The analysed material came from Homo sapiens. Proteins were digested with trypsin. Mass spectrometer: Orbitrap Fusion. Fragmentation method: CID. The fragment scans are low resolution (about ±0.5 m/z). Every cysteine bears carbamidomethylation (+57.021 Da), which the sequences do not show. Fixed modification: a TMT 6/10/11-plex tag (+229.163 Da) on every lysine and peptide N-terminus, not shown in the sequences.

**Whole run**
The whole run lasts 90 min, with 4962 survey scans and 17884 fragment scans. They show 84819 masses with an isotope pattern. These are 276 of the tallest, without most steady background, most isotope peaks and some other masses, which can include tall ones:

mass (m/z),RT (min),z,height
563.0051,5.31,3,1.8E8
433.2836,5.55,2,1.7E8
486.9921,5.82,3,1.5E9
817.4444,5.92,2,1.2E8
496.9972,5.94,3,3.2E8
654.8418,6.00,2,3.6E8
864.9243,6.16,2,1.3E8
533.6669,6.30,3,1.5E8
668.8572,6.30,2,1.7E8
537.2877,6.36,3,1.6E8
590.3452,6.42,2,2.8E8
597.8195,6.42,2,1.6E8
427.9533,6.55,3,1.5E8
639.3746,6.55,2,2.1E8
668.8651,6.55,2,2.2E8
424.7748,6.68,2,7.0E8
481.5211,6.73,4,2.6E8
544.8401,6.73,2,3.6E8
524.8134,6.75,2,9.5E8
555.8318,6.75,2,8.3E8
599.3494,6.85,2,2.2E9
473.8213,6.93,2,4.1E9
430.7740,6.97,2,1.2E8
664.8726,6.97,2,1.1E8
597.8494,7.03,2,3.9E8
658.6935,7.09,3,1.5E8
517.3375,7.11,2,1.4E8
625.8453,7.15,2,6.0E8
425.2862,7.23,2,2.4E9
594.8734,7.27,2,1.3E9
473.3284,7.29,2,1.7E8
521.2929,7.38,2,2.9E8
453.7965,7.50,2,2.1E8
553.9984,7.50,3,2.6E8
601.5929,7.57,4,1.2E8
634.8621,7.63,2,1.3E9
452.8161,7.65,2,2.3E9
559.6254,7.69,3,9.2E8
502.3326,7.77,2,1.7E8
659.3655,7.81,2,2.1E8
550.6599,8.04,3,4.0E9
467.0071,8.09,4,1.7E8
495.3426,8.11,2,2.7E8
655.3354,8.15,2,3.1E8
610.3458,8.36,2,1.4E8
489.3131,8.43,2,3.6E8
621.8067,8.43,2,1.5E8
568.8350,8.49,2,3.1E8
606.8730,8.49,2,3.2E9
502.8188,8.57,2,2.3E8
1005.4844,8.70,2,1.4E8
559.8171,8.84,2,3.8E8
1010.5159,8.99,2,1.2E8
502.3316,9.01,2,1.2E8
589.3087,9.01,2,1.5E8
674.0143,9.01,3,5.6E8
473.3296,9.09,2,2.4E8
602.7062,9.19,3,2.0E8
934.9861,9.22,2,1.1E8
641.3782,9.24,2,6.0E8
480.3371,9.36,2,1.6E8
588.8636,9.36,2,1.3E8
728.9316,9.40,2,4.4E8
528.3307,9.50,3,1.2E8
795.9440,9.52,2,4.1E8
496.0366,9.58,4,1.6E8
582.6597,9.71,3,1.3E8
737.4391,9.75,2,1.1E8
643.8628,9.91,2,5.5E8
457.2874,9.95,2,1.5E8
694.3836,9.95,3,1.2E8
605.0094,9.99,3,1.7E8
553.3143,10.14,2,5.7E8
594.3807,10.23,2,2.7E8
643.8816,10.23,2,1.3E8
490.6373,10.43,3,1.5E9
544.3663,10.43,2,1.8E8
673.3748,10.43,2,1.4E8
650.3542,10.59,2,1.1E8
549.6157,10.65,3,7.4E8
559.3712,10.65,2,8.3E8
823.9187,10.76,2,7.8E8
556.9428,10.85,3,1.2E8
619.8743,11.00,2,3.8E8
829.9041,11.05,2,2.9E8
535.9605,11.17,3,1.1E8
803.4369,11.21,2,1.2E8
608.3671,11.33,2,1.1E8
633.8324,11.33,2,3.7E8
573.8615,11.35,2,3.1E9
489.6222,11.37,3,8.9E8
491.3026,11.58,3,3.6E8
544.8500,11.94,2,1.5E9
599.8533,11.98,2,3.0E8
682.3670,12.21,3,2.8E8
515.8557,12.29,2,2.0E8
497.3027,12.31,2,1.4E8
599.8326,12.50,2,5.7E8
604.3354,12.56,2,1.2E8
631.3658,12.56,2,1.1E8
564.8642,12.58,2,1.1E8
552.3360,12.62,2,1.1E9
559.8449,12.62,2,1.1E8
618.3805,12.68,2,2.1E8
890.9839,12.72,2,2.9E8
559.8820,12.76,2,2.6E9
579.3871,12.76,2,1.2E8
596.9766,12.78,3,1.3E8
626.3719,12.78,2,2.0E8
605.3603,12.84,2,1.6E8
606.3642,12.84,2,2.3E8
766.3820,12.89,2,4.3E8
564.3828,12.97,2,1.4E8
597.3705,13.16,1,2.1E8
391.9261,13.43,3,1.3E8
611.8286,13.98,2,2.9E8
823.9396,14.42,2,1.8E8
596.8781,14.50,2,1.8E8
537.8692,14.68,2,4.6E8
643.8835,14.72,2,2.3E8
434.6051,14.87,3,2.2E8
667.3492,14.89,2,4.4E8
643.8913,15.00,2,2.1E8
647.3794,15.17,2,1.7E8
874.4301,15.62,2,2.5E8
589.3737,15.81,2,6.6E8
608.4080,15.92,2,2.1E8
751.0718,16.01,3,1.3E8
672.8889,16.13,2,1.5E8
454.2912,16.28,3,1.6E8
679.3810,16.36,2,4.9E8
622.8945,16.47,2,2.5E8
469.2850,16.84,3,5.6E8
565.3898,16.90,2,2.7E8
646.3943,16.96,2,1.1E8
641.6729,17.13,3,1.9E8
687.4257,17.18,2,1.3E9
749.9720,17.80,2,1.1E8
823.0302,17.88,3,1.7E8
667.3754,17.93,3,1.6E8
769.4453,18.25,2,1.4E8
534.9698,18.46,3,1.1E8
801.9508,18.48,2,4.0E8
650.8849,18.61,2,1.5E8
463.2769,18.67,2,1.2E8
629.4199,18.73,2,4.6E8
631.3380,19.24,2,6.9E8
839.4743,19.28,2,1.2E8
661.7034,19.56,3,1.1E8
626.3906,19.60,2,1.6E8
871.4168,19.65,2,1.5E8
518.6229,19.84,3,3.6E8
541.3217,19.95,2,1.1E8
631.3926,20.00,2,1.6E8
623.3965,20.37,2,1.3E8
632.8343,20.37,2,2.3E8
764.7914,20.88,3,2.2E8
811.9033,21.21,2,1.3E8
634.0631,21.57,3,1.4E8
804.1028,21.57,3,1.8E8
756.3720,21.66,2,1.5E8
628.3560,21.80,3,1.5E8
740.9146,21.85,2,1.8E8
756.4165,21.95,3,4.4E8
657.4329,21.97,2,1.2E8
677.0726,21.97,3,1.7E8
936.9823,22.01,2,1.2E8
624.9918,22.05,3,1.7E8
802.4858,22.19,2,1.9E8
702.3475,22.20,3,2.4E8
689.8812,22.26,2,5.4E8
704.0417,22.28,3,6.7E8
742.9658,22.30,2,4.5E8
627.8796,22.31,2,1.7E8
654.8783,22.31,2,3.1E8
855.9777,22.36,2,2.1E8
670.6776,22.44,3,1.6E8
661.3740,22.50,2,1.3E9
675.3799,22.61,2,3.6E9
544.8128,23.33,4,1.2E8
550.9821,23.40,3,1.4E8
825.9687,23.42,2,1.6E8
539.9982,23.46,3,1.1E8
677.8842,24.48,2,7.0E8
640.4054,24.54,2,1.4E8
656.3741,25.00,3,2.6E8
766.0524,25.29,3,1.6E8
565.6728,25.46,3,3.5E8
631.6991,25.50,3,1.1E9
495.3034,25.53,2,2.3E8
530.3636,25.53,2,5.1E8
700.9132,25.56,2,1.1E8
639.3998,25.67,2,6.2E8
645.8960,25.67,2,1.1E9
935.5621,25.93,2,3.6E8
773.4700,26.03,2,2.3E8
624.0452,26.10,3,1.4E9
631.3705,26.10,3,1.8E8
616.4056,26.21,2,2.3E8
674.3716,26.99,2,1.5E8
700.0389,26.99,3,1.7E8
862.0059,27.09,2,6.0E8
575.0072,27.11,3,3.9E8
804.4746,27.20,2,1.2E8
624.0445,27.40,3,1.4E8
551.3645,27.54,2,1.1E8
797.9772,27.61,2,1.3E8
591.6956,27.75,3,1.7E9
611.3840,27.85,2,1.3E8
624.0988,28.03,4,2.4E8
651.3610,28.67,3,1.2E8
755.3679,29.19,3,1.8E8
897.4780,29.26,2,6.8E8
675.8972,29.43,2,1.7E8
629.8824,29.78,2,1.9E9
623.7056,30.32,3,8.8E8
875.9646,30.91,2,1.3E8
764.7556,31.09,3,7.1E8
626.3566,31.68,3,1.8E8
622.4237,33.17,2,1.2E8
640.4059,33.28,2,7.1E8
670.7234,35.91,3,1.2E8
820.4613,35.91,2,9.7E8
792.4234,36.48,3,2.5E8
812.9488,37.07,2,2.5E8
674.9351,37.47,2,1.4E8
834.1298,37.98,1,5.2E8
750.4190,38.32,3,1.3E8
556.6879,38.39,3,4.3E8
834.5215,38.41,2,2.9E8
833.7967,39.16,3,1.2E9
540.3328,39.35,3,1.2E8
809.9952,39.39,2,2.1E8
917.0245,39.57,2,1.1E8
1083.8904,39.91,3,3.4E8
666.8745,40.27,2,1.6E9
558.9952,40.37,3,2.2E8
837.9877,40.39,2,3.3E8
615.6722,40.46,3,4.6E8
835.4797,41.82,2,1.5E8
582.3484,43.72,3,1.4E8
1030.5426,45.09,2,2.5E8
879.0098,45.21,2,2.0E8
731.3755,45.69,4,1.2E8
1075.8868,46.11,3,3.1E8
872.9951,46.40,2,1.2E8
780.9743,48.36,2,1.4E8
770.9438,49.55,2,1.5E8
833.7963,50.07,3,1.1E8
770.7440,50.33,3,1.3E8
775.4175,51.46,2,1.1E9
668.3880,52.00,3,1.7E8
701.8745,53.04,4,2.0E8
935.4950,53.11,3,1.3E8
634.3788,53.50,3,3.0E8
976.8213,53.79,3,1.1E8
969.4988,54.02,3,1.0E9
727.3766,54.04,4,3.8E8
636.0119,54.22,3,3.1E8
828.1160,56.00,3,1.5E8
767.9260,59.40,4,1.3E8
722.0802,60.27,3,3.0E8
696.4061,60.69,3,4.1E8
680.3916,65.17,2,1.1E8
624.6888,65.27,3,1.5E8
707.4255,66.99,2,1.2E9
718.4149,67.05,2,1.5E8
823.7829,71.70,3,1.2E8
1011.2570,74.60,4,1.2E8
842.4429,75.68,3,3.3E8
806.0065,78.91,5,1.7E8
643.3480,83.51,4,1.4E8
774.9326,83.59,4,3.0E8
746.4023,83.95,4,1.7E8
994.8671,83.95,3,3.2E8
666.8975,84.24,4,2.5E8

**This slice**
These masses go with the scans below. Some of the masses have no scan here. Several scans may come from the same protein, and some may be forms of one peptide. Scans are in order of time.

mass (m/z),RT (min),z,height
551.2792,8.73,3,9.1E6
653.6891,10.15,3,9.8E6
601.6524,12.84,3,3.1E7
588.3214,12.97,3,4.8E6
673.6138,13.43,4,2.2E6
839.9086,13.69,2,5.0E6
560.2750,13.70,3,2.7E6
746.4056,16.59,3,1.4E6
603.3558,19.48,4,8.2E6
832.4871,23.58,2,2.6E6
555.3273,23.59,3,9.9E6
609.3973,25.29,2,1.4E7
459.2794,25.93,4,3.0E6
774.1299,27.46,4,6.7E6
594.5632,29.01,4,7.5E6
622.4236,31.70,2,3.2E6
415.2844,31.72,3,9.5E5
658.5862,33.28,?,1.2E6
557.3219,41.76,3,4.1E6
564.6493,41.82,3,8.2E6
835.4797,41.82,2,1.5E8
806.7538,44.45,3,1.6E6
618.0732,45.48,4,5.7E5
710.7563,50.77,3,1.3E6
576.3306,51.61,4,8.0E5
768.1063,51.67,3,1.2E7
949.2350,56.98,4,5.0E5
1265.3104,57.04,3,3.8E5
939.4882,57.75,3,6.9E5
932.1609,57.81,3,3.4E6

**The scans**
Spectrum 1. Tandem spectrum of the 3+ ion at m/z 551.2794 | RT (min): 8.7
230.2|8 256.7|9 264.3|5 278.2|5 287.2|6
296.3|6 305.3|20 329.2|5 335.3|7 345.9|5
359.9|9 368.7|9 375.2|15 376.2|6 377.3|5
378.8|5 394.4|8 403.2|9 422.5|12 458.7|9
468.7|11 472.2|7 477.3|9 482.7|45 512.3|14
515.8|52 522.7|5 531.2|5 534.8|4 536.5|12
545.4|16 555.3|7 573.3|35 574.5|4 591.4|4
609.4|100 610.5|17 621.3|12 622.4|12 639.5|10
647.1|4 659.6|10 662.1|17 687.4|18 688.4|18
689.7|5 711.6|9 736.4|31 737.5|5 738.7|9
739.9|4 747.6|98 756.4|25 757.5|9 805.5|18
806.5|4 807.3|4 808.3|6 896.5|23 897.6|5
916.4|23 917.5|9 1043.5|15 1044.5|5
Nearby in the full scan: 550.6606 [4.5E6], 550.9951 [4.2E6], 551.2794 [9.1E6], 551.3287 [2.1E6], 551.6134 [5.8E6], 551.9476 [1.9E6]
Call: QNTYCFPHSLR, 0.99
Source protein: GTPase-activating protein and VPS9 domain-containing protein 1 (GAPVD1, Q14C86)
Identified fragments: y5 = 609.4, b3 = 573.3, b4 = 736.4, y6 = 756.4, b5 = 896.5, y7 = 916.4, y5^2 = 305.3, y5 13C = 610.5, b6 = 1043.5, y3 = 375.2, y4 = 512.3, b8^2 = 639.5, y4^2 = 256.7, y7 13C = 917.5, y7^2 = 458.7, y6 13C = 757.5, b2 = 472.2, b3-H2O = 555.3, y5-H2O^2 = 296.3, b4 13C = 737.5, b6 13C = 1044.5, y6^2 = 378.8, b5 13C = 897.6, y8-H2O^2 = 531.2, b3 13C = 574.5

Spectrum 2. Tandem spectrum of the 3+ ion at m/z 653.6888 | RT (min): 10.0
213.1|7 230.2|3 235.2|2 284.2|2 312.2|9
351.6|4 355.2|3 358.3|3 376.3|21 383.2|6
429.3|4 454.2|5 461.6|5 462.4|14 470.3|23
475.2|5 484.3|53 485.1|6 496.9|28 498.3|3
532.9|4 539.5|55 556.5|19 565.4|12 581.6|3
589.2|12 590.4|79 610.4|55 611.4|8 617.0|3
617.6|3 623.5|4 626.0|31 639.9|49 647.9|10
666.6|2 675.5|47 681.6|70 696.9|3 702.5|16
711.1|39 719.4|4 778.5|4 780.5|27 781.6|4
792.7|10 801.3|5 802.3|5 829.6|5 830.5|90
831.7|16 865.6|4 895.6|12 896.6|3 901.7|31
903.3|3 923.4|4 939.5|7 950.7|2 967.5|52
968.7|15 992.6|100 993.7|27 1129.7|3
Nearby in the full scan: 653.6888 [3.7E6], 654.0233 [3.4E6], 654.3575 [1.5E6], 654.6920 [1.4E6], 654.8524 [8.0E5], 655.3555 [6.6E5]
Call: QACLQHPDVAAYK, 0.99
Source protein: Catenin alpha-1 (CTNNA1, P35221)
Identified fragments: y7 = 992.6, b5 = 830.5, b8^2 = 590.4, y4 = 681.6, y3 = 610.4, y2 = 539.5, b6^2 = 484.3, b6 = 967.5, b9^2 = 639.9, b10^2 = 675.5, b11^2 = 711.1, y7^2 = 496.9, y7 13C = 993.7, y5 = 780.5, y1 = 376.3, y8-H2O^2 = 556.5, b4 = 702.5, y8^2 = 565.4, b3 = 589.2, y6 = 895.6, parent-H2O^3 = 647.9, b12^2 or y12-H2O^2 = 792.7, y3 13C = 611.4, y5 13C = 781.6, b2 = 429.3, b7^2 = 532.9, y6 13C = 896.6, y8 = 1129.7

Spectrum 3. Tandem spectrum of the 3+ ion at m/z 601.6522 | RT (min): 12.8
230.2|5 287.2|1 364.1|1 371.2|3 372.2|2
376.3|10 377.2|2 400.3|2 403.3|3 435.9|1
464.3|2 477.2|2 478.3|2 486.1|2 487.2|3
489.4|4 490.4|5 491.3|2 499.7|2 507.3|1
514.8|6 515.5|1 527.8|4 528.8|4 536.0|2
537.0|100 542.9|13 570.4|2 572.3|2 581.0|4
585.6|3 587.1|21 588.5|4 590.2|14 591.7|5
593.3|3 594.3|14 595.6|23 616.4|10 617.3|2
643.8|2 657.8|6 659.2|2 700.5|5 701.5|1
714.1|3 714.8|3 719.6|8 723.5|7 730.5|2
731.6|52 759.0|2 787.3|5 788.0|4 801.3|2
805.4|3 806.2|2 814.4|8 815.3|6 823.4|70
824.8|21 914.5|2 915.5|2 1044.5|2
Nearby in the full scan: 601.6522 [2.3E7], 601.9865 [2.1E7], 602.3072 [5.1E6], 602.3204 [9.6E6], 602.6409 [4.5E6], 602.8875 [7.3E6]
Call: GLSEDTTEETLK, carrying a sodium ion in place of a proton (+21.982 Da) at an undetermined site, 0.90
Source protein: Nucleolin (NCL, P19338)
Identified fragments: y7^2 = 537.0, b5 = 731.6, parent-H2O^3 = 595.6, y3 = 590.2, y8^2 = 594.3, b8^2 = 542.9, y1 = 376.3, b4 = 616.4, b6-H2O = 814.4, y4 = 719.6, b10^2 = 657.8, y2 = 489.4, b3 = 487.2, y11^2 = 759.0, b7-H2O = 915.5, y1 13C = 377.2, b4 13C = 617.3

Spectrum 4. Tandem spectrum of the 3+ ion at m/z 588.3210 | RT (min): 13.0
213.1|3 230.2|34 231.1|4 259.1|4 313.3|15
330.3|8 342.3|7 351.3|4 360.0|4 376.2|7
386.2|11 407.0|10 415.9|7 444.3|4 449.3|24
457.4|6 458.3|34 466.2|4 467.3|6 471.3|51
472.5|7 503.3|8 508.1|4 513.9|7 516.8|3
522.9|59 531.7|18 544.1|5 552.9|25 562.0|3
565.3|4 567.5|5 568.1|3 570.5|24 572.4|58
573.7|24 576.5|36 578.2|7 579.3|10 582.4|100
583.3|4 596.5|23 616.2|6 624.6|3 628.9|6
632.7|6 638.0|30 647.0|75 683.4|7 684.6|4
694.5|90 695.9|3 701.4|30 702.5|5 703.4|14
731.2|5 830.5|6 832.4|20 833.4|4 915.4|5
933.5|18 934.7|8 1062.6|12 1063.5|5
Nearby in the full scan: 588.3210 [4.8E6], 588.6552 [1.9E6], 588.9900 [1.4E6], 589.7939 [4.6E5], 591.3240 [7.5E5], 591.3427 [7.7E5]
Call: GLSEDTTEET[Dehydrated]LK, 0.40 / something else, 0.60
Source protein: Nucleolin (NCL, P19338), if the peptide is right
Identified fragments: parent-H2O^3 = 582.4, b11^2 = 694.5, b8-H2O^2 = 522.9, y3 = 572.4, y2-H2O = 471.3, b7-H2O^2 = 458.3, y4 = 701.4, b10^2 = 638.0, b9^2 = 596.5, b6 = 832.4, b7 = 933.5, b8^2 = 531.7, a5 = 703.4, b8 = 1062.6, b7 13C = 934.7, y1 = 376.2, y4-H2O = 683.4, y2-H2O 13C = 472.5, y5 = 830.5, b4 = 616.2, b7^2 = 467.3, y4 13C = 702.5, b7-H2O = 915.4, b5 = 731.2, b8 13C = 1063.5, y6^2 = 466.2, b6 13C = 833.4, y4-H2O 13C = 684.6, a1 = 259.1, y7^2 = 516.8

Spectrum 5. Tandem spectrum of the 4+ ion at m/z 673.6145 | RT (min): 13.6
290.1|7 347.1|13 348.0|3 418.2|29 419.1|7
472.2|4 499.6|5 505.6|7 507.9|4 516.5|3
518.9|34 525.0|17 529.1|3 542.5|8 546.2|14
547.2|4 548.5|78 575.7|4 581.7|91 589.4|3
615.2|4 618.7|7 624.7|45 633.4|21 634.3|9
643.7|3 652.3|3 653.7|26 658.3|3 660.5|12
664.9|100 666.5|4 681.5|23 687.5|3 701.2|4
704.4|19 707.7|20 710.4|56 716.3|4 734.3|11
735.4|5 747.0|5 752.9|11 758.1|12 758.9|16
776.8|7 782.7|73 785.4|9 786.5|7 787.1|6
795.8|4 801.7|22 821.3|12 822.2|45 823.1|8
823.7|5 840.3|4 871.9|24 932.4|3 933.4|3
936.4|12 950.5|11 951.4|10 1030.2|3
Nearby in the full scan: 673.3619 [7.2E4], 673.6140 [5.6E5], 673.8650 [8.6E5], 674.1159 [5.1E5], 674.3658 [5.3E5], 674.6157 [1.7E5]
Call: KAEGVALTNATGAVESTSQAGDR, 0.99
Source protein: Protein kinase C and casein kinase substrate in neurons protein 1 (PACSIN1, Q9BY11)
Identified fragments: y16^2 = 782.7, b13^2 = 822.2, y4 = 418.2, b14^2 = 871.9, y6 = 633.4, b10^2 = 707.7, y5 = 546.2, y3 = 347.1, b11^2 = 758.1, y8 = 821.3, b15^2 = 936.4, y9 = 950.5, y7 = 734.3, y6 13C = 634.3, y4 13C = 419.1, y2 = 290.1, y7 13C = 735.4, y5 13C = 547.2, b6^2 = 507.9, y9-H2O = 932.4, b17^2 = 1030.2, y12^2 = 589.4

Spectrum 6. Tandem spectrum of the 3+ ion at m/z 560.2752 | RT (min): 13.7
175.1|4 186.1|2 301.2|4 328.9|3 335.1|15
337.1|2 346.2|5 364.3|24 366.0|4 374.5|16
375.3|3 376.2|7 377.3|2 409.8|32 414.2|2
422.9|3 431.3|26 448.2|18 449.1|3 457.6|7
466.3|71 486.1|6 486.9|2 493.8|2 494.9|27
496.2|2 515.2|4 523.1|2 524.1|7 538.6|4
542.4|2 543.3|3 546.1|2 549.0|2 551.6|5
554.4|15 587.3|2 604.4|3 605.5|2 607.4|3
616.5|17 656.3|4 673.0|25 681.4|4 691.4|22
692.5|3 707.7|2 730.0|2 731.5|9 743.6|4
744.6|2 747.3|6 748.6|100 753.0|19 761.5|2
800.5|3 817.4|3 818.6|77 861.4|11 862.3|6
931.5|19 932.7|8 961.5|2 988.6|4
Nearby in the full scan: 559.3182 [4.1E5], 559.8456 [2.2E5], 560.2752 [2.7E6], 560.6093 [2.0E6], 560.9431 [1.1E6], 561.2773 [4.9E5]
Call: VEECALGQDLCR, 0.99
Source protein: Urokinase plasminogen activator surface receptor (PLAUR, Q03405)
Identified fragments: y6 = 748.6, b5 = 818.6, b6^2 = 466.3, b5^2 = 409.8, b7^2 = 494.9, y7^2 = 431.3, b10^2 = 673.0, y5 = 691.4, b11^2 = 753.0, b6 = 931.5, y3 = 448.2, b9^2 = 616.5, y6^2 or b4^2 = 374.5, parent-H2O^3 = 554.4, y2 = 335.1, y7 = 861.4, y7 13C = 862.3, b4 = 747.3, y5^2 = 346.2, y1 = 175.1, b7 = 988.6, a1 = 301.2, y5 13C = 692.5, b5-H2O = 800.5, y3 13C = 449.1, b3 = 587.3

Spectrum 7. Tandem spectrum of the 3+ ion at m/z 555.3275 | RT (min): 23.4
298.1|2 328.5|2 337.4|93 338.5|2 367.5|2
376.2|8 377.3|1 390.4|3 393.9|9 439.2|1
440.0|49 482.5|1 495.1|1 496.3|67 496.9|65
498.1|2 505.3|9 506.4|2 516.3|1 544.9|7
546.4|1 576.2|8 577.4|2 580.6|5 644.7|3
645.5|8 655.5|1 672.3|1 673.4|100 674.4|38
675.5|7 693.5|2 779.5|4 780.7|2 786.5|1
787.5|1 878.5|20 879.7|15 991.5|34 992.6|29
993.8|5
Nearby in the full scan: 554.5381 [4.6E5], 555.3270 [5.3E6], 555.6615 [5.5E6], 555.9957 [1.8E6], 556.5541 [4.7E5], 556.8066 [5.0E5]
Call: DTVYAVIPAEK, 0.99
Source protein: ATP synthase mitochondrial F1 complex assembly factor 1 (ATPAF1, Q5TC12)
Identified fragments: y4 = 673.4, y4^2 = 337.4, b7^2 = 496.3, b6^2 = 440.0, y4 13C = 674.4, b7 = 991.5, b6 = 878.5, y2 = 505.3, y5^2 = 393.9, y1 = 376.2, b8^2 = 544.9, b9^2 = 580.6, b5 = 779.5, b5^2 = 390.4, y2 13C = 506.4, y1 13C = 377.3, y5 = 786.5

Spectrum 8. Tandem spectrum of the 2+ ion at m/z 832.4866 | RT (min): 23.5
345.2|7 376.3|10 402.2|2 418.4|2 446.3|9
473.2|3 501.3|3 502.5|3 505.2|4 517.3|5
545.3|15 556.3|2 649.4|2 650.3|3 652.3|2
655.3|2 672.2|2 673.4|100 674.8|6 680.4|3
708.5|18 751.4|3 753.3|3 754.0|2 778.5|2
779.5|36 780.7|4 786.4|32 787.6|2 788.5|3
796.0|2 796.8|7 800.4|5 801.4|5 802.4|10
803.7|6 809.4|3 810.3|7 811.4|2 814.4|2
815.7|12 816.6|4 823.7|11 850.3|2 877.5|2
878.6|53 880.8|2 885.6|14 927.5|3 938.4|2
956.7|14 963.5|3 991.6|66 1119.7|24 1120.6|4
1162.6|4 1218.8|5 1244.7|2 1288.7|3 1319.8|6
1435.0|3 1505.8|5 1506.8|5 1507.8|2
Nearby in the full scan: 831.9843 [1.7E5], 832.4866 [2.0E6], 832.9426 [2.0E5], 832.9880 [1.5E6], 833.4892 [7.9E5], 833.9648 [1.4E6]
The same neutral mass as scan 7, in a different charge state and at about the same time. Shared peaks include scan 7's b5, b6, b7, y1, y2, y4 and y5.
Call: DTVYAVIPAEK, 0.99
Source protein: ATP synthase mitochondrial F1 complex assembly factor 1 (ATPAF1, Q5TC12)
Identified fragments: y4 = 673.4, b7 = 991.6, b6 = 878.6, b5 = 779.5, y5 = 786.4, y8 = 1119.7, b4 = 708.5, b3 = 545.3, y6 = 885.6, y7 = 956.7, parent-H2O^2 = 823.7, y1 = 376.3, b2 = 446.3, b1 = 345.2, y10 = 1319.8, y9 = 1218.8, a3 = 517.3, y8 13C = 1120.6, b5 13C = 780.7, y2 = 505.2, b10 = 1288.7, a4 = 680.4, y5 13C = 787.6, a2 = 418.4

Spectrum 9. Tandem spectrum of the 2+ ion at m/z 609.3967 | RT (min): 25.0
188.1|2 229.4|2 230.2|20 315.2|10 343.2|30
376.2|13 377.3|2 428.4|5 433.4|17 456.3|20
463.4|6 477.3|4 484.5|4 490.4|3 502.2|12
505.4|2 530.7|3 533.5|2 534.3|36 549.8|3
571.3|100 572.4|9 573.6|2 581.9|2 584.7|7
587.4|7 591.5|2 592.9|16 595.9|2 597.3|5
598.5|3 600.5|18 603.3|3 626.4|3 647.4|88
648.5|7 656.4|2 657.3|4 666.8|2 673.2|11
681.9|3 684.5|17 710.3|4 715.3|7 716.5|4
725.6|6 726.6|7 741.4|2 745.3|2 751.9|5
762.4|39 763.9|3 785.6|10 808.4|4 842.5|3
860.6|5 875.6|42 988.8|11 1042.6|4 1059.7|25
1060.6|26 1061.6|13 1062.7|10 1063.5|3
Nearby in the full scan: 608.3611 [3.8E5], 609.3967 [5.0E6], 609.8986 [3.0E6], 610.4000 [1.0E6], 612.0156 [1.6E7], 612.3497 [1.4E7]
Call: LIDITGK, 0.99
Source protein: Ubiquitin-associated protein 2-like (UBAP2L, Q14157)
Identified fragments: b3 = 571.3, y4 = 647.4, y6 = 875.6, y5 = 762.4, y3 = 534.3, b1 = 343.2, b2 = 456.3, parent-H2O^2 = 600.5, y2 = 433.4, b4 = 684.5, y1 = 376.2, b5 = 785.6, a1 = 315.2, b3 13C = 572.4, y4 13C = 648.5, a2 = 428.4, b6 = 842.5, a4 = 656.4, y1 13C = 377.3

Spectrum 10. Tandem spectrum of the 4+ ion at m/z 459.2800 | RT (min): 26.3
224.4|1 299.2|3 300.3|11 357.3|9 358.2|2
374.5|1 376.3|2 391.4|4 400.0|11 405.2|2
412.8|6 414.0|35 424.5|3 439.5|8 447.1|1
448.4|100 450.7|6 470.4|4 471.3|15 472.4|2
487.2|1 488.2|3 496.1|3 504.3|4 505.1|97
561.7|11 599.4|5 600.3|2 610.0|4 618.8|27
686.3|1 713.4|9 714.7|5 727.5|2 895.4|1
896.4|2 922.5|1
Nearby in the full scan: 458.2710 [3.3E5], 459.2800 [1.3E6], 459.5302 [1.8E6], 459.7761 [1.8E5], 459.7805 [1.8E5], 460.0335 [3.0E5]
Call: LLLLRGPQDGGPGRR, 0.35 / QELLRQFRTGK, 0.05 / something else, 0.60
Different peptides fit this precursor.
Source protein: Zinc finger X-linked protein ZXDB (ZXDB, P98169), if the peptide is right
Identified fragments for the leading candidate: b6^2 = 448.4, b9^2 = 618.8, y6^2 = 300.3, y8-H2O^2 = 412.8, y6 = 599.4, y9^2 = 470.4, y6 13C = 600.3

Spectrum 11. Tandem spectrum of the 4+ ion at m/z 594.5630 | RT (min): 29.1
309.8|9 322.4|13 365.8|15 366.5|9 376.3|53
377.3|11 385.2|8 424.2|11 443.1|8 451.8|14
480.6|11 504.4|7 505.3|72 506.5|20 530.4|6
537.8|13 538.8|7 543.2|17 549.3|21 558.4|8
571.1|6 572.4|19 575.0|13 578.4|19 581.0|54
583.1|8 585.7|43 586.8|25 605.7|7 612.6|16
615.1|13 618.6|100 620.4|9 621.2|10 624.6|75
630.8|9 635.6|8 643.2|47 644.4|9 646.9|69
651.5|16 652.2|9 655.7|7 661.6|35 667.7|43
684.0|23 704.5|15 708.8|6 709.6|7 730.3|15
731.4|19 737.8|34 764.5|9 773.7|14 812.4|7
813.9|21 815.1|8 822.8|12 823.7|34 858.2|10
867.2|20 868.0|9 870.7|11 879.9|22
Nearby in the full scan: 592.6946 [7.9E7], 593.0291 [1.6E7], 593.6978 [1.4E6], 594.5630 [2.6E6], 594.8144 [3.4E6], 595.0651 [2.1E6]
Call: VNEASGDGDGEDAVVILEK, 0.99
Source protein: m7GpppX diphosphatase (DCPS, Q96C86)
Identified fragments: y3 = 618.6, y2 = 505.3, y1 = 376.3, b4 = 643.2, y14^2 = 823.7, y12^2 = 737.8, y2 13C = 506.5, y15^2 = 867.2, b3 = 572.4, y4 = 731.4, y10^2 = 651.5, b5 = 730.3, b14^2 = 773.7, b9^2 = 537.8, y1 13C = 377.3, b4 13C = 644.4, b11^2 = 630.8, y8^2 = 558.4, y11^2 = 708.8

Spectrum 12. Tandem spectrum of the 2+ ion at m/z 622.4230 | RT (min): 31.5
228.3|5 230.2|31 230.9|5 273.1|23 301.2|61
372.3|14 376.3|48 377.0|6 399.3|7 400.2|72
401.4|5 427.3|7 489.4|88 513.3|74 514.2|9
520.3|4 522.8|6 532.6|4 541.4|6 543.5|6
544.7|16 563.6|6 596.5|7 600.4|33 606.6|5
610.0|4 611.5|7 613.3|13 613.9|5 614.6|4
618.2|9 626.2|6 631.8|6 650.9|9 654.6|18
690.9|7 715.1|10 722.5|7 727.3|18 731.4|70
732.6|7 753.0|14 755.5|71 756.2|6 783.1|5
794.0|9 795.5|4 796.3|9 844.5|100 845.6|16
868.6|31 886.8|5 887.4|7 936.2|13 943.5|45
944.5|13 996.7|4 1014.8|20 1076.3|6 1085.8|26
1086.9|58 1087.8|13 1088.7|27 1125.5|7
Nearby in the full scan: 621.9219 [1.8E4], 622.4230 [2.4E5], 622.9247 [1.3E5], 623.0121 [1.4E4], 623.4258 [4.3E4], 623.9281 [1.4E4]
Call: AVILELK, 0.99
Source protein: Thimet oligopeptidase (THOP1, P52888)
Identified fragments: y5 = 844.5, y2 = 489.4, b3 = 513.3, b2 = 400.2, b5 = 755.5, y4 = 731.4, b1 = 301.2, y1 = 376.3, y6 = 943.5, b6 = 868.6, a1 = 273.1, y5 13C = 845.6, a2 = 372.3, y6 13C = 944.5, parent-H2O^2 = 613.3, b3 13C = 514.2, y3 = 618.2

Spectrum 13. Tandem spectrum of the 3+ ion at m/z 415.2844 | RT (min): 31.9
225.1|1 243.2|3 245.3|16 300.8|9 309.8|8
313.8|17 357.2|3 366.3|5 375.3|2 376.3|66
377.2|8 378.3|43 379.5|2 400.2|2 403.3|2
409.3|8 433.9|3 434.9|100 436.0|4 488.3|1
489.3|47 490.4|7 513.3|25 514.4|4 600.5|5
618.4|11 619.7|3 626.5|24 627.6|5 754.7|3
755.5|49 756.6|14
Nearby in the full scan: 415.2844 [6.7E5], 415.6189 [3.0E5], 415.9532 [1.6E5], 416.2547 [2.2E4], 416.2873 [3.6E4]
Same neutral mass as scan 12, at another charge and at about the same time. Recurring here: scan 12's b2, b3, b5, y1, y2 and y3.
Call: AVILELK, 0.99
Source protein: Thimet oligopeptidase (THOP1, P52888)
Identified fragments: b6^2 = 434.9, y1 = 376.3, b5 = 755.5, y2 = 489.3, b5^2 = 378.3, b3 = 513.3, b4 = 626.5, b4^2 = 313.8, y2^2 = 245.3, b5 13C = 756.6, y3 = 618.4, y1 13C = 377.2, y3^2 = 309.8, parent-H2O^3 = 409.3, y2 13C = 490.4, y4^2 = 366.3, b4 13C = 627.6, b3 13C = 514.4, b2 = 400.2

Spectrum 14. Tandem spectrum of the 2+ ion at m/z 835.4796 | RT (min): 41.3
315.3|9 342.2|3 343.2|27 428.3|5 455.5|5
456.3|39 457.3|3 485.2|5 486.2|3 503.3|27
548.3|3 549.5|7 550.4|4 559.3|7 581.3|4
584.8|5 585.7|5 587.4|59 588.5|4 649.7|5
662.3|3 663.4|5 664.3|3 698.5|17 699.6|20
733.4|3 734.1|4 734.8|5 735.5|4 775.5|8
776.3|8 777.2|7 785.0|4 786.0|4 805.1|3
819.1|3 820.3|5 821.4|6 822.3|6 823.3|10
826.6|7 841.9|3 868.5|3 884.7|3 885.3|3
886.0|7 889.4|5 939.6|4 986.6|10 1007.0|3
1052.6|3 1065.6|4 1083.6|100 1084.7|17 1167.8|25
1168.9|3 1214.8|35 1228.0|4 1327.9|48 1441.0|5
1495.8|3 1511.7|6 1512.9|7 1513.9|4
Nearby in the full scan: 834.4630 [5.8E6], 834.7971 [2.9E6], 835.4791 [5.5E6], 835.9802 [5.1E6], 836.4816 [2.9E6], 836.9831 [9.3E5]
Call: IIMPPSALDQLSR, 0.99
Source protein: Ubiquitin recognition factor in ER-associated degradation protein 1 (UFD1, Q92890)
Identified fragments: y10 = 1083.6, b3 = 587.4, y12 = 1327.9, b2 = 456.3, y11 = 1214.8, y4 = 503.3, b1 = 343.2, b9 = 1167.8, y10 13C = 1084.7, y9 = 986.6, a1 = 315.3, a3 = 559.3, parent-H2O^2 = 826.6, y8 = 889.4, a2 = 428.3, y10-H2O = 1065.6, b7 = 939.6, b3 13C = 588.5, b2 13C = 457.3, b8 = 1052.6, b9 13C = 1168.9, b6 = 868.5, b12 = 1495.8

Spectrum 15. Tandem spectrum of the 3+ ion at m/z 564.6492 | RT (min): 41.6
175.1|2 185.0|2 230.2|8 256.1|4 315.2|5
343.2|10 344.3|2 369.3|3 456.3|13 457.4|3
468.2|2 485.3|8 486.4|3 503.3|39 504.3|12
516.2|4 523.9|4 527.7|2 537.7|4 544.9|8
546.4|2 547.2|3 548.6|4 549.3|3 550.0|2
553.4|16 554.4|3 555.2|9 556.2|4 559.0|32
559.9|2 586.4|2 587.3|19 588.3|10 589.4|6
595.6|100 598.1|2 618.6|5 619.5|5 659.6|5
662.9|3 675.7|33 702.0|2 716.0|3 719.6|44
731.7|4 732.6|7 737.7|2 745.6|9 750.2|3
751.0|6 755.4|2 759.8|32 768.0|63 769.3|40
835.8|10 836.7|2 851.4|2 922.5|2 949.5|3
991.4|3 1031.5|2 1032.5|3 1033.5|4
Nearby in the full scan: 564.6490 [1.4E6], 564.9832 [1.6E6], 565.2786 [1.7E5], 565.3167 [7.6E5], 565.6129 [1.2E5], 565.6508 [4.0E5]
Relative to scan 14, the neutral mass is about 21.98 Da heavier. Recurring here: scan 14's b1, b3 and y4.
Call: IIMPPSALDQLSR + a sodium ion in place of a proton (+21.982 Da) (site open), 0.90
Source protein: Ubiquitin recognition factor in ER-associated degradation protein 1 (UFD1, Q92890)
Identified fragments: b9^2 = 595.6, y4 = 503.3, y12^2 = 675.7, b12^2 = 759.8, parent-H2O^3 = 559.0, b3 = 587.3, y10^2 = 553.4, b2 or y8^2 = 456.3, y4 13C = 504.3, b1 = 343.2, b3 13C = 588.3, y4-H2O = 485.3, a1 = 315.2, y4-H2O 13C = 486.4, b11^2 = 716.0, y1 = 175.1

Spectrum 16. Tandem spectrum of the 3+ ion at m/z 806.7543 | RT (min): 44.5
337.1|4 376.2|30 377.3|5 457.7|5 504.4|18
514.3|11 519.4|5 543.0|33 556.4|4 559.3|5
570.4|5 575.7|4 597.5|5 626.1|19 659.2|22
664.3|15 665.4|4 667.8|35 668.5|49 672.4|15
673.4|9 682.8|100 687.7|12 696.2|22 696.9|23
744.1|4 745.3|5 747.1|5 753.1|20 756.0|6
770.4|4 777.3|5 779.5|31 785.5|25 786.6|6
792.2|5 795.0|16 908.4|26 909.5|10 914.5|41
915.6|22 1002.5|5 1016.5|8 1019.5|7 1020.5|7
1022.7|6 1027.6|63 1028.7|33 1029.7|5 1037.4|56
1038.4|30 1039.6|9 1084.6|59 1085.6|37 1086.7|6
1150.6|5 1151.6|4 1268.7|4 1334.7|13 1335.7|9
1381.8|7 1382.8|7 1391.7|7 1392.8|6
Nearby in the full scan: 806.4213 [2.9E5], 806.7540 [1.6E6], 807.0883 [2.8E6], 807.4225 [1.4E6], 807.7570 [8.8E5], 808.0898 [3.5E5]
Call: DDVLLELGPSIEEDCQK, 0.99
Source protein: Myeloid differentiation primary response protein MyD88 (MYD88, Q99836)
Identified fragments: b7 = 1027.6, b8 = 1084.6, y6 = 1037.4, b6 = 914.5, b8 13C = 1085.6, y9^2 = 667.8, b8^2 = 543.0, b7 13C = 1028.7, y4 = 779.5, y1 = 376.2, y6 13C = 1038.4, y5 = 908.4, b5 = 785.5, b6 13C = 915.6, y10^2 = 696.2, y11^2 = 753.1, b10-H2O^2 = 626.1, y2 = 504.4, y3 = 664.3, b4 = 672.4, y9 = 1334.7, b7^2 = 514.3, y5 13C = 909.5, y9 13C = 1335.7, y6-H2O = 1019.5, b11 = 1381.8, y10 = 1391.7, b11 13C = 1382.8, b12^2 = 756.0, y10 13C = 1392.8, b5 13C = 786.6, y7 = 1150.6, y6^2 = 519.4, b3 = 559.3, y1 13C = 377.3, b12-H2O^2 = 747.1, y3 13C = 665.4, y7 13C = 1151.6, y7^2 = 575.7, b10 = 1268.7, y11-H2O^2 = 744.1

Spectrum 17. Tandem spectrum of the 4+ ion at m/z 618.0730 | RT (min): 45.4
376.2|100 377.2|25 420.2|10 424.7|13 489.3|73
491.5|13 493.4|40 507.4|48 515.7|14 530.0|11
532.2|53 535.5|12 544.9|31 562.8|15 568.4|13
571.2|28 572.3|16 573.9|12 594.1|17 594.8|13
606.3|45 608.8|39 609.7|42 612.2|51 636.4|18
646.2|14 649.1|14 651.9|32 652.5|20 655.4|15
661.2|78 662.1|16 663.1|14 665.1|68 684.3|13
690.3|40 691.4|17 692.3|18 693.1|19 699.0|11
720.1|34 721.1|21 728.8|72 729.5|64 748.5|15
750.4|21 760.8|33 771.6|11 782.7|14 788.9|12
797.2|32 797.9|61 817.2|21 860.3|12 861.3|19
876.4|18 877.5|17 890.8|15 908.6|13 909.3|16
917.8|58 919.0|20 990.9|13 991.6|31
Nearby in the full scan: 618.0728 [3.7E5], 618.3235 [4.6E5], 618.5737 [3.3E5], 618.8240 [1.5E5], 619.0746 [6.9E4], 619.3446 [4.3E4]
Call: SMQNWHQLENLSNFIK with a sodium ion in place of a proton (+21.982 Da) (unlocalised), 0.90
Source protein: Calponin-2 (CNN2, Q99439)
Identified fragments: y1 = 376.2, y2 = 489.3, y10^2 = 728.8, y9^2 = 665.1, b13^2 = 917.8, y11^3 = 532.2, b6^2 = 507.4, b4 = 690.3, y8^2 = 608.8, b10^2 = 760.8, y11^2 = 797.2, b7^2 = 571.2, y1 13C = 377.2, y4 = 750.4, y3 = 636.4, b5 = 876.4, b4 13C = 691.4, y12^2 = 890.8, b14^2 = 990.9, b12^2 = 860.3, a2 = 420.2

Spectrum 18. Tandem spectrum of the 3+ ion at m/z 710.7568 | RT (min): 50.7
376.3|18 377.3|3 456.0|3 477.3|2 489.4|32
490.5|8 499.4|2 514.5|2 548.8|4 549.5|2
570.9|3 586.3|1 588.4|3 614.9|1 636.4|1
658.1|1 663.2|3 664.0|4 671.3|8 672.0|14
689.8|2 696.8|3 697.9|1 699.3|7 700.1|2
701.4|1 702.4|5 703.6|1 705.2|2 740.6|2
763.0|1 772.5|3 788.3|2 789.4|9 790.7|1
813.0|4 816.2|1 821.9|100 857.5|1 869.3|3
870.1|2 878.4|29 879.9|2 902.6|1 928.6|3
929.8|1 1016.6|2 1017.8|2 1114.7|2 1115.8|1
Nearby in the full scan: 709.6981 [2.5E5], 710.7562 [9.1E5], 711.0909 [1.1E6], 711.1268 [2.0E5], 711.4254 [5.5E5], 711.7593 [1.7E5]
Call: NELLGTASVNLSNVLK, 0.99
Source protein: NEDD4-like E3 ubiquitin-protein ligase WWP2 (WWP2, O00308)
Identified fragments: b14^2 = 821.9, y2 = 489.4, b15^2 = 878.4, y1 = 376.3, y5 = 789.4, b11^2 = 671.3, y2 13C = 490.5, b4 = 699.3, y4 = 702.4, b9-H2O^2 = 548.8, y3 = 588.4, y1 13C = 377.3, b7 = 928.6, b9 = 1114.7, y7 = 1016.6, b4 13C = 700.1, y7 13C = 1017.8, b7 13C = 929.8

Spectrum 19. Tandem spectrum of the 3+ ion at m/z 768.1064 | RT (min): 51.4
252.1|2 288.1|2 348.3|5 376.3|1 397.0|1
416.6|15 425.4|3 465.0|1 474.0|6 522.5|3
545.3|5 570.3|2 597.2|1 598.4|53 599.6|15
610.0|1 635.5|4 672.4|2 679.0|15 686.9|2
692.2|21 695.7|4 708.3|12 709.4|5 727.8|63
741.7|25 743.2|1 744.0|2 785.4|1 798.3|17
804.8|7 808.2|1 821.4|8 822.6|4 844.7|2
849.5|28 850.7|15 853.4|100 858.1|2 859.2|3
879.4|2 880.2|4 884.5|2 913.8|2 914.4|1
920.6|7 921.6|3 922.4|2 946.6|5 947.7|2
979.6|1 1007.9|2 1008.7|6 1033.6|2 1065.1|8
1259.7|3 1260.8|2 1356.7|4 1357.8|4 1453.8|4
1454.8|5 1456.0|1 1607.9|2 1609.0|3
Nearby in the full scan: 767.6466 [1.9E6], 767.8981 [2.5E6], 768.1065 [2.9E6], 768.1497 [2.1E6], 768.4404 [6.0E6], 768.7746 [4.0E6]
Call: TGPLPPGPPPEIVIYQELR, 0.99
Source protein: Prostaglandin reductase 1 (PTGR1, Q14914)
Identified fragments: y15^2 = 853.4, y12^2 = 727.8, b4 = 598.4, b7 = 849.5, b13^2 = 741.7, b12^2 = 692.2, b14^2 = 798.3, b7 13C = 850.7, y11^2 = 679.0, y5 = 708.3, y6 = 821.4, y7 = 920.6, b8 = 946.6, y4 = 545.3, y12 13C = 1454.8, y5 13C = 709.4, b11^2 = 635.5, y11 = 1356.7, y6 13C = 822.6, y12 = 1453.8, y11 13C = 1357.8, b9^2 = 522.5, y7 13C = 921.6, y14 13C = 1609.0, y10 = 1259.7, b8 13C = 947.7, y10 13C = 1260.8, y14 = 1607.9, y8 = 1033.6

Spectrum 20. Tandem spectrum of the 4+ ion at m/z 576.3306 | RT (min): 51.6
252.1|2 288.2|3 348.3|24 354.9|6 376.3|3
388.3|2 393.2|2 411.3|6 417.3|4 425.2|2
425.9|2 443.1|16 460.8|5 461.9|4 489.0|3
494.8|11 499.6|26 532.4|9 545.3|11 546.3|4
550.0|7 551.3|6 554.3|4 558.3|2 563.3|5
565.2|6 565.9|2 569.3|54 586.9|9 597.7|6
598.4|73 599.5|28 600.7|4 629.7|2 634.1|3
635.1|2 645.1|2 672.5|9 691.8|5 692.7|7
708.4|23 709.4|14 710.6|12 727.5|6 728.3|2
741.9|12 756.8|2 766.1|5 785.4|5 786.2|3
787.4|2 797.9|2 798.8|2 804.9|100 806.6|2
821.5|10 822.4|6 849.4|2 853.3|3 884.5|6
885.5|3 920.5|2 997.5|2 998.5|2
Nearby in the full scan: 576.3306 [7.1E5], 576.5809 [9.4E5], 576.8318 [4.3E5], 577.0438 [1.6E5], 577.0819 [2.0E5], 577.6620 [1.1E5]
Same neutral mass as scan 19, in a different charge state and at about the same time. The peaks in common include scan 19's b4, b13^2, y4, y5, y6, y7 and y12^2.
Call: TGPLPPGPPPEIVIYQELR, 0.99
Source protein: Prostaglandin reductase 1 (PTGR1, Q14914)
Identified fragments: y14^2 = 804.9, b4 = 598.4, b4 13C = 599.5, b5^2 = 348.3, y5 = 708.4, y5 13C = 709.4, b13^2 = 741.9, y4 = 545.3, y6 = 821.5, y6 13C = 822.4, y12^2 = 727.5, y3 = 417.3, y4 13C = 546.3, y2 = 288.2, b2 = 388.3, y7 = 920.5

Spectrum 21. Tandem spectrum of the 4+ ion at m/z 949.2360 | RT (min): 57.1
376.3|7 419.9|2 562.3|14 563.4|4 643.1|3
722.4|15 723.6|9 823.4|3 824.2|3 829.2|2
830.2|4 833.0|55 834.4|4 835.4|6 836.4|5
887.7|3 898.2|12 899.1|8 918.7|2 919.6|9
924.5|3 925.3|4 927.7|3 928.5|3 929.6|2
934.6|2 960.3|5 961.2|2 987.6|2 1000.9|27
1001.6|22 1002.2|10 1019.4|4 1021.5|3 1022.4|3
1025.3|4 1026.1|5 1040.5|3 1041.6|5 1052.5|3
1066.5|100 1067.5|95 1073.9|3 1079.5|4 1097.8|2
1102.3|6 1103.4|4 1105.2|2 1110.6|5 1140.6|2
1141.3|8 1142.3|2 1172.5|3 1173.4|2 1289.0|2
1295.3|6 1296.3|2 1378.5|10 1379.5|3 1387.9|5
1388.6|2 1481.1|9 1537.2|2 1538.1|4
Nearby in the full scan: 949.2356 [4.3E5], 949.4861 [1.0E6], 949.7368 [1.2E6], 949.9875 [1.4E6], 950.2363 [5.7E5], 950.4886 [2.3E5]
Call: EIIPSSALPNGTVQHILMPDDEGEGELCWK, 0.90
Source protein: F-box only protein 30 (FBXO30, Q8TB52)
Identified fragments: b18^2 = 1066.5, b17^2 = 1000.9, y3 = 722.4, y2 = 562.3, y13^2 = 898.2, y15-H2O^2 = 1002.2, b24-H2O^2 = 1378.5, y1 = 376.3, y4 = 835.4, y2 13C = 563.4, y16^2 = 1079.5, y6 = 1021.5, b8 = 1040.5, b7 = 927.7, b15^2 = 887.7

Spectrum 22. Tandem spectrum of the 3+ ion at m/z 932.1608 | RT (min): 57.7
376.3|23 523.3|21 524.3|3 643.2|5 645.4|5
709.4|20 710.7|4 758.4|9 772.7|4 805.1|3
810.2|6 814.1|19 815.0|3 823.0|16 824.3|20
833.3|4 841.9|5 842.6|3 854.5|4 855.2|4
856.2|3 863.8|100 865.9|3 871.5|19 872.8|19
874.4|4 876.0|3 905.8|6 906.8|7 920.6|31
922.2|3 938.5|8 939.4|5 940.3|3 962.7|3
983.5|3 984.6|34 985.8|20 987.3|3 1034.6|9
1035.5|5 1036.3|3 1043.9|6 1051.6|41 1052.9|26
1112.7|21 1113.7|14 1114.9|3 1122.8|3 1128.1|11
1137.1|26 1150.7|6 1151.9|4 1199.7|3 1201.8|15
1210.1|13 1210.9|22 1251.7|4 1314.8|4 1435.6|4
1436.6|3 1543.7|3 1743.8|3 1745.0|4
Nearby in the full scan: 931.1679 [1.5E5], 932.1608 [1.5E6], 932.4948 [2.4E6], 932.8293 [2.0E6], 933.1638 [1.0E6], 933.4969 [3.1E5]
Call: QGTELLIQSDNDTVINDWFK, 0.99
Source protein: Isoform 3 of Rho GTPase-activating protein 12 (ARHGAP12, Q8IWW6-3) (or a close relative)
Identified fragments: b14-H2O^2 = 863.8, y6 = 1051.6, b7 = 984.6, b18^2 = 1137.1, y1 = 376.3, b8 = 1112.7, y2 = 523.3, b7 13C = 985.8, y3 = 709.4, y4 = 824.3, b13-H2O^2 = 814.1, b14^2 = 872.8, b6 = 871.5, b13^2 = 823.0, b8 13C = 1113.7, b19^2 or y19-H2O^2 = 1210.1, b18-H2O^2 or b18-NH3^2 = 1128.1, b5 = 758.4, b17-H2O^2 or y6-NH3 = 1034.6, y5 = 938.5, y7 = 1150.7, y13^2 = 905.8, y12^2 = 841.9, b4 = 645.4, y5 13C = 939.4, b10 = 1314.8, b6-NH3 = 854.5, y7 13C = 1151.9, b14 13C = 1745.0, y8 = 1251.7, b14 = 1743.8, y14^2 = 962.7, b12 = 1543.7, y2 13C = 524.3, b9 = 1199.7

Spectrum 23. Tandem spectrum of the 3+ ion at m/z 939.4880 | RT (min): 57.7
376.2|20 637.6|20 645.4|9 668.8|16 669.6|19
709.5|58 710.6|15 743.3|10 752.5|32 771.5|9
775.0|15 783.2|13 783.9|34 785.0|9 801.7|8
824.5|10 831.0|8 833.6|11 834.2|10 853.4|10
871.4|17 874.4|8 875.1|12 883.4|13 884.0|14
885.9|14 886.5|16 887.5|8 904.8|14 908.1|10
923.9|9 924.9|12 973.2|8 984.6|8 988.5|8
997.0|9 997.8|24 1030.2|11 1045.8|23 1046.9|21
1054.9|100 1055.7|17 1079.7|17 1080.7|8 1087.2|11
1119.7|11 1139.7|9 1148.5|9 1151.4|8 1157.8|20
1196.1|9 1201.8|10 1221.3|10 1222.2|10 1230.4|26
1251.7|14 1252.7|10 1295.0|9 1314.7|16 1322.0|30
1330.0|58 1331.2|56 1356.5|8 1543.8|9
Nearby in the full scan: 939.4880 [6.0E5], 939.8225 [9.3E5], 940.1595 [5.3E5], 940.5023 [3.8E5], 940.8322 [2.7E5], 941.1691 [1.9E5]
Call: no confident match

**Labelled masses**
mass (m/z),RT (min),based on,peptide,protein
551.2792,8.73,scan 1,QNTYCFPHSLR,GAPVD1
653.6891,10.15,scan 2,QACLQHPDVAAYK,CTNNA1
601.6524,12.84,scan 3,GLSEDTTEETLK with a sodium ion in place of a proton (+21.982 Da) (unlocalised),NCL
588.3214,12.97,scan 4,GLSEDTTEET[Dehydrated]LK (only a guess),"NCL, if the peptide is right"
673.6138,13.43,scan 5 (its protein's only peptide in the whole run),KAEGVALTNATGAVESTSQAGDR,PACSIN1 (rests on one peptide)
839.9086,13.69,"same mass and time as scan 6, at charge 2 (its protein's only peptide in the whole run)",VEECALGQDLCR,PLAUR (rests on one peptide)
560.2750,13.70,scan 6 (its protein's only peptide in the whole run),VEECALGQDLCR,PLAUR (rests on one peptide)
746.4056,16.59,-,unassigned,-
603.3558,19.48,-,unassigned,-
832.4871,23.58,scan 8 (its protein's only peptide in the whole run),DTVYAVIPAEK,ATPAF1 (rests on one peptide)
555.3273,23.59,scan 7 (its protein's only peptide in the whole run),DTVYAVIPAEK,ATPAF1 (rests on one peptide)
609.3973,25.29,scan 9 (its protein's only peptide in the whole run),LIDITGK,UBAP2L (rests on one peptide)
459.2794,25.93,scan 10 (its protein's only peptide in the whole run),LLLLRGPQDGGPGRR (only a guess),"ZXDB, if the peptide is right (rests on one peptide)"
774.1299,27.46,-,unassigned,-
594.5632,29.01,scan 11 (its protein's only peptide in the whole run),VNEASGDGDGEDAVVILEK,DCPS (rests on one peptide)
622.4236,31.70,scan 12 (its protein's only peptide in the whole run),AVILELK,THOP1 (rests on one peptide)
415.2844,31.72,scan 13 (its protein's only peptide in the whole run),AVILELK,THOP1 (rests on one peptide)
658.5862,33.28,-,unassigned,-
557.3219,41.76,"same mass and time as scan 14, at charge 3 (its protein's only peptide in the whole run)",IIMPPSALDQLSR,UFD1 (rests on one peptide)
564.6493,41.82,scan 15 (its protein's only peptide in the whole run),IIMPPSALDQLSR with a sodium ion in place of a proton (+21.982 Da) (unlocalised),UFD1 (rests on one peptide)
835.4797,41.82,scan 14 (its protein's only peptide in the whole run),IIMPPSALDQLSR,UFD1 (rests on one peptide)
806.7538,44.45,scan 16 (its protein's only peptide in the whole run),DDVLLELGPSIEEDCQK,MYD88 (rests on one peptide)
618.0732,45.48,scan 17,"SMQNWHQLENLSNFIK, carrying a sodium ion in place of a proton (+21.982 Da) at an undetermined site",CNN2
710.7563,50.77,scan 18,NELLGTASVNLSNVLK,WWP2
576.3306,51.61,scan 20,TGPLPPGPPPEIVIYQELR,PTGR1
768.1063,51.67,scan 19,TGPLPPGPPPEIVIYQELR,PTGR1
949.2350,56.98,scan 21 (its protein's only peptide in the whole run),EIIPSSALPNGTVQHILMPDDEGEGELCWK,FBXO30 (rests on one peptide)
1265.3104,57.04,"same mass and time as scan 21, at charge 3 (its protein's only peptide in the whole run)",EIIPSSALPNGTVQHILMPDDEGEGELCWK,FBXO30 (rests on one peptide)
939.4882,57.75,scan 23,unassigned,-
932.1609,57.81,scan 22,QGTELLIQSDNDTVINDWFK,ARHGAP12 (or a close relative)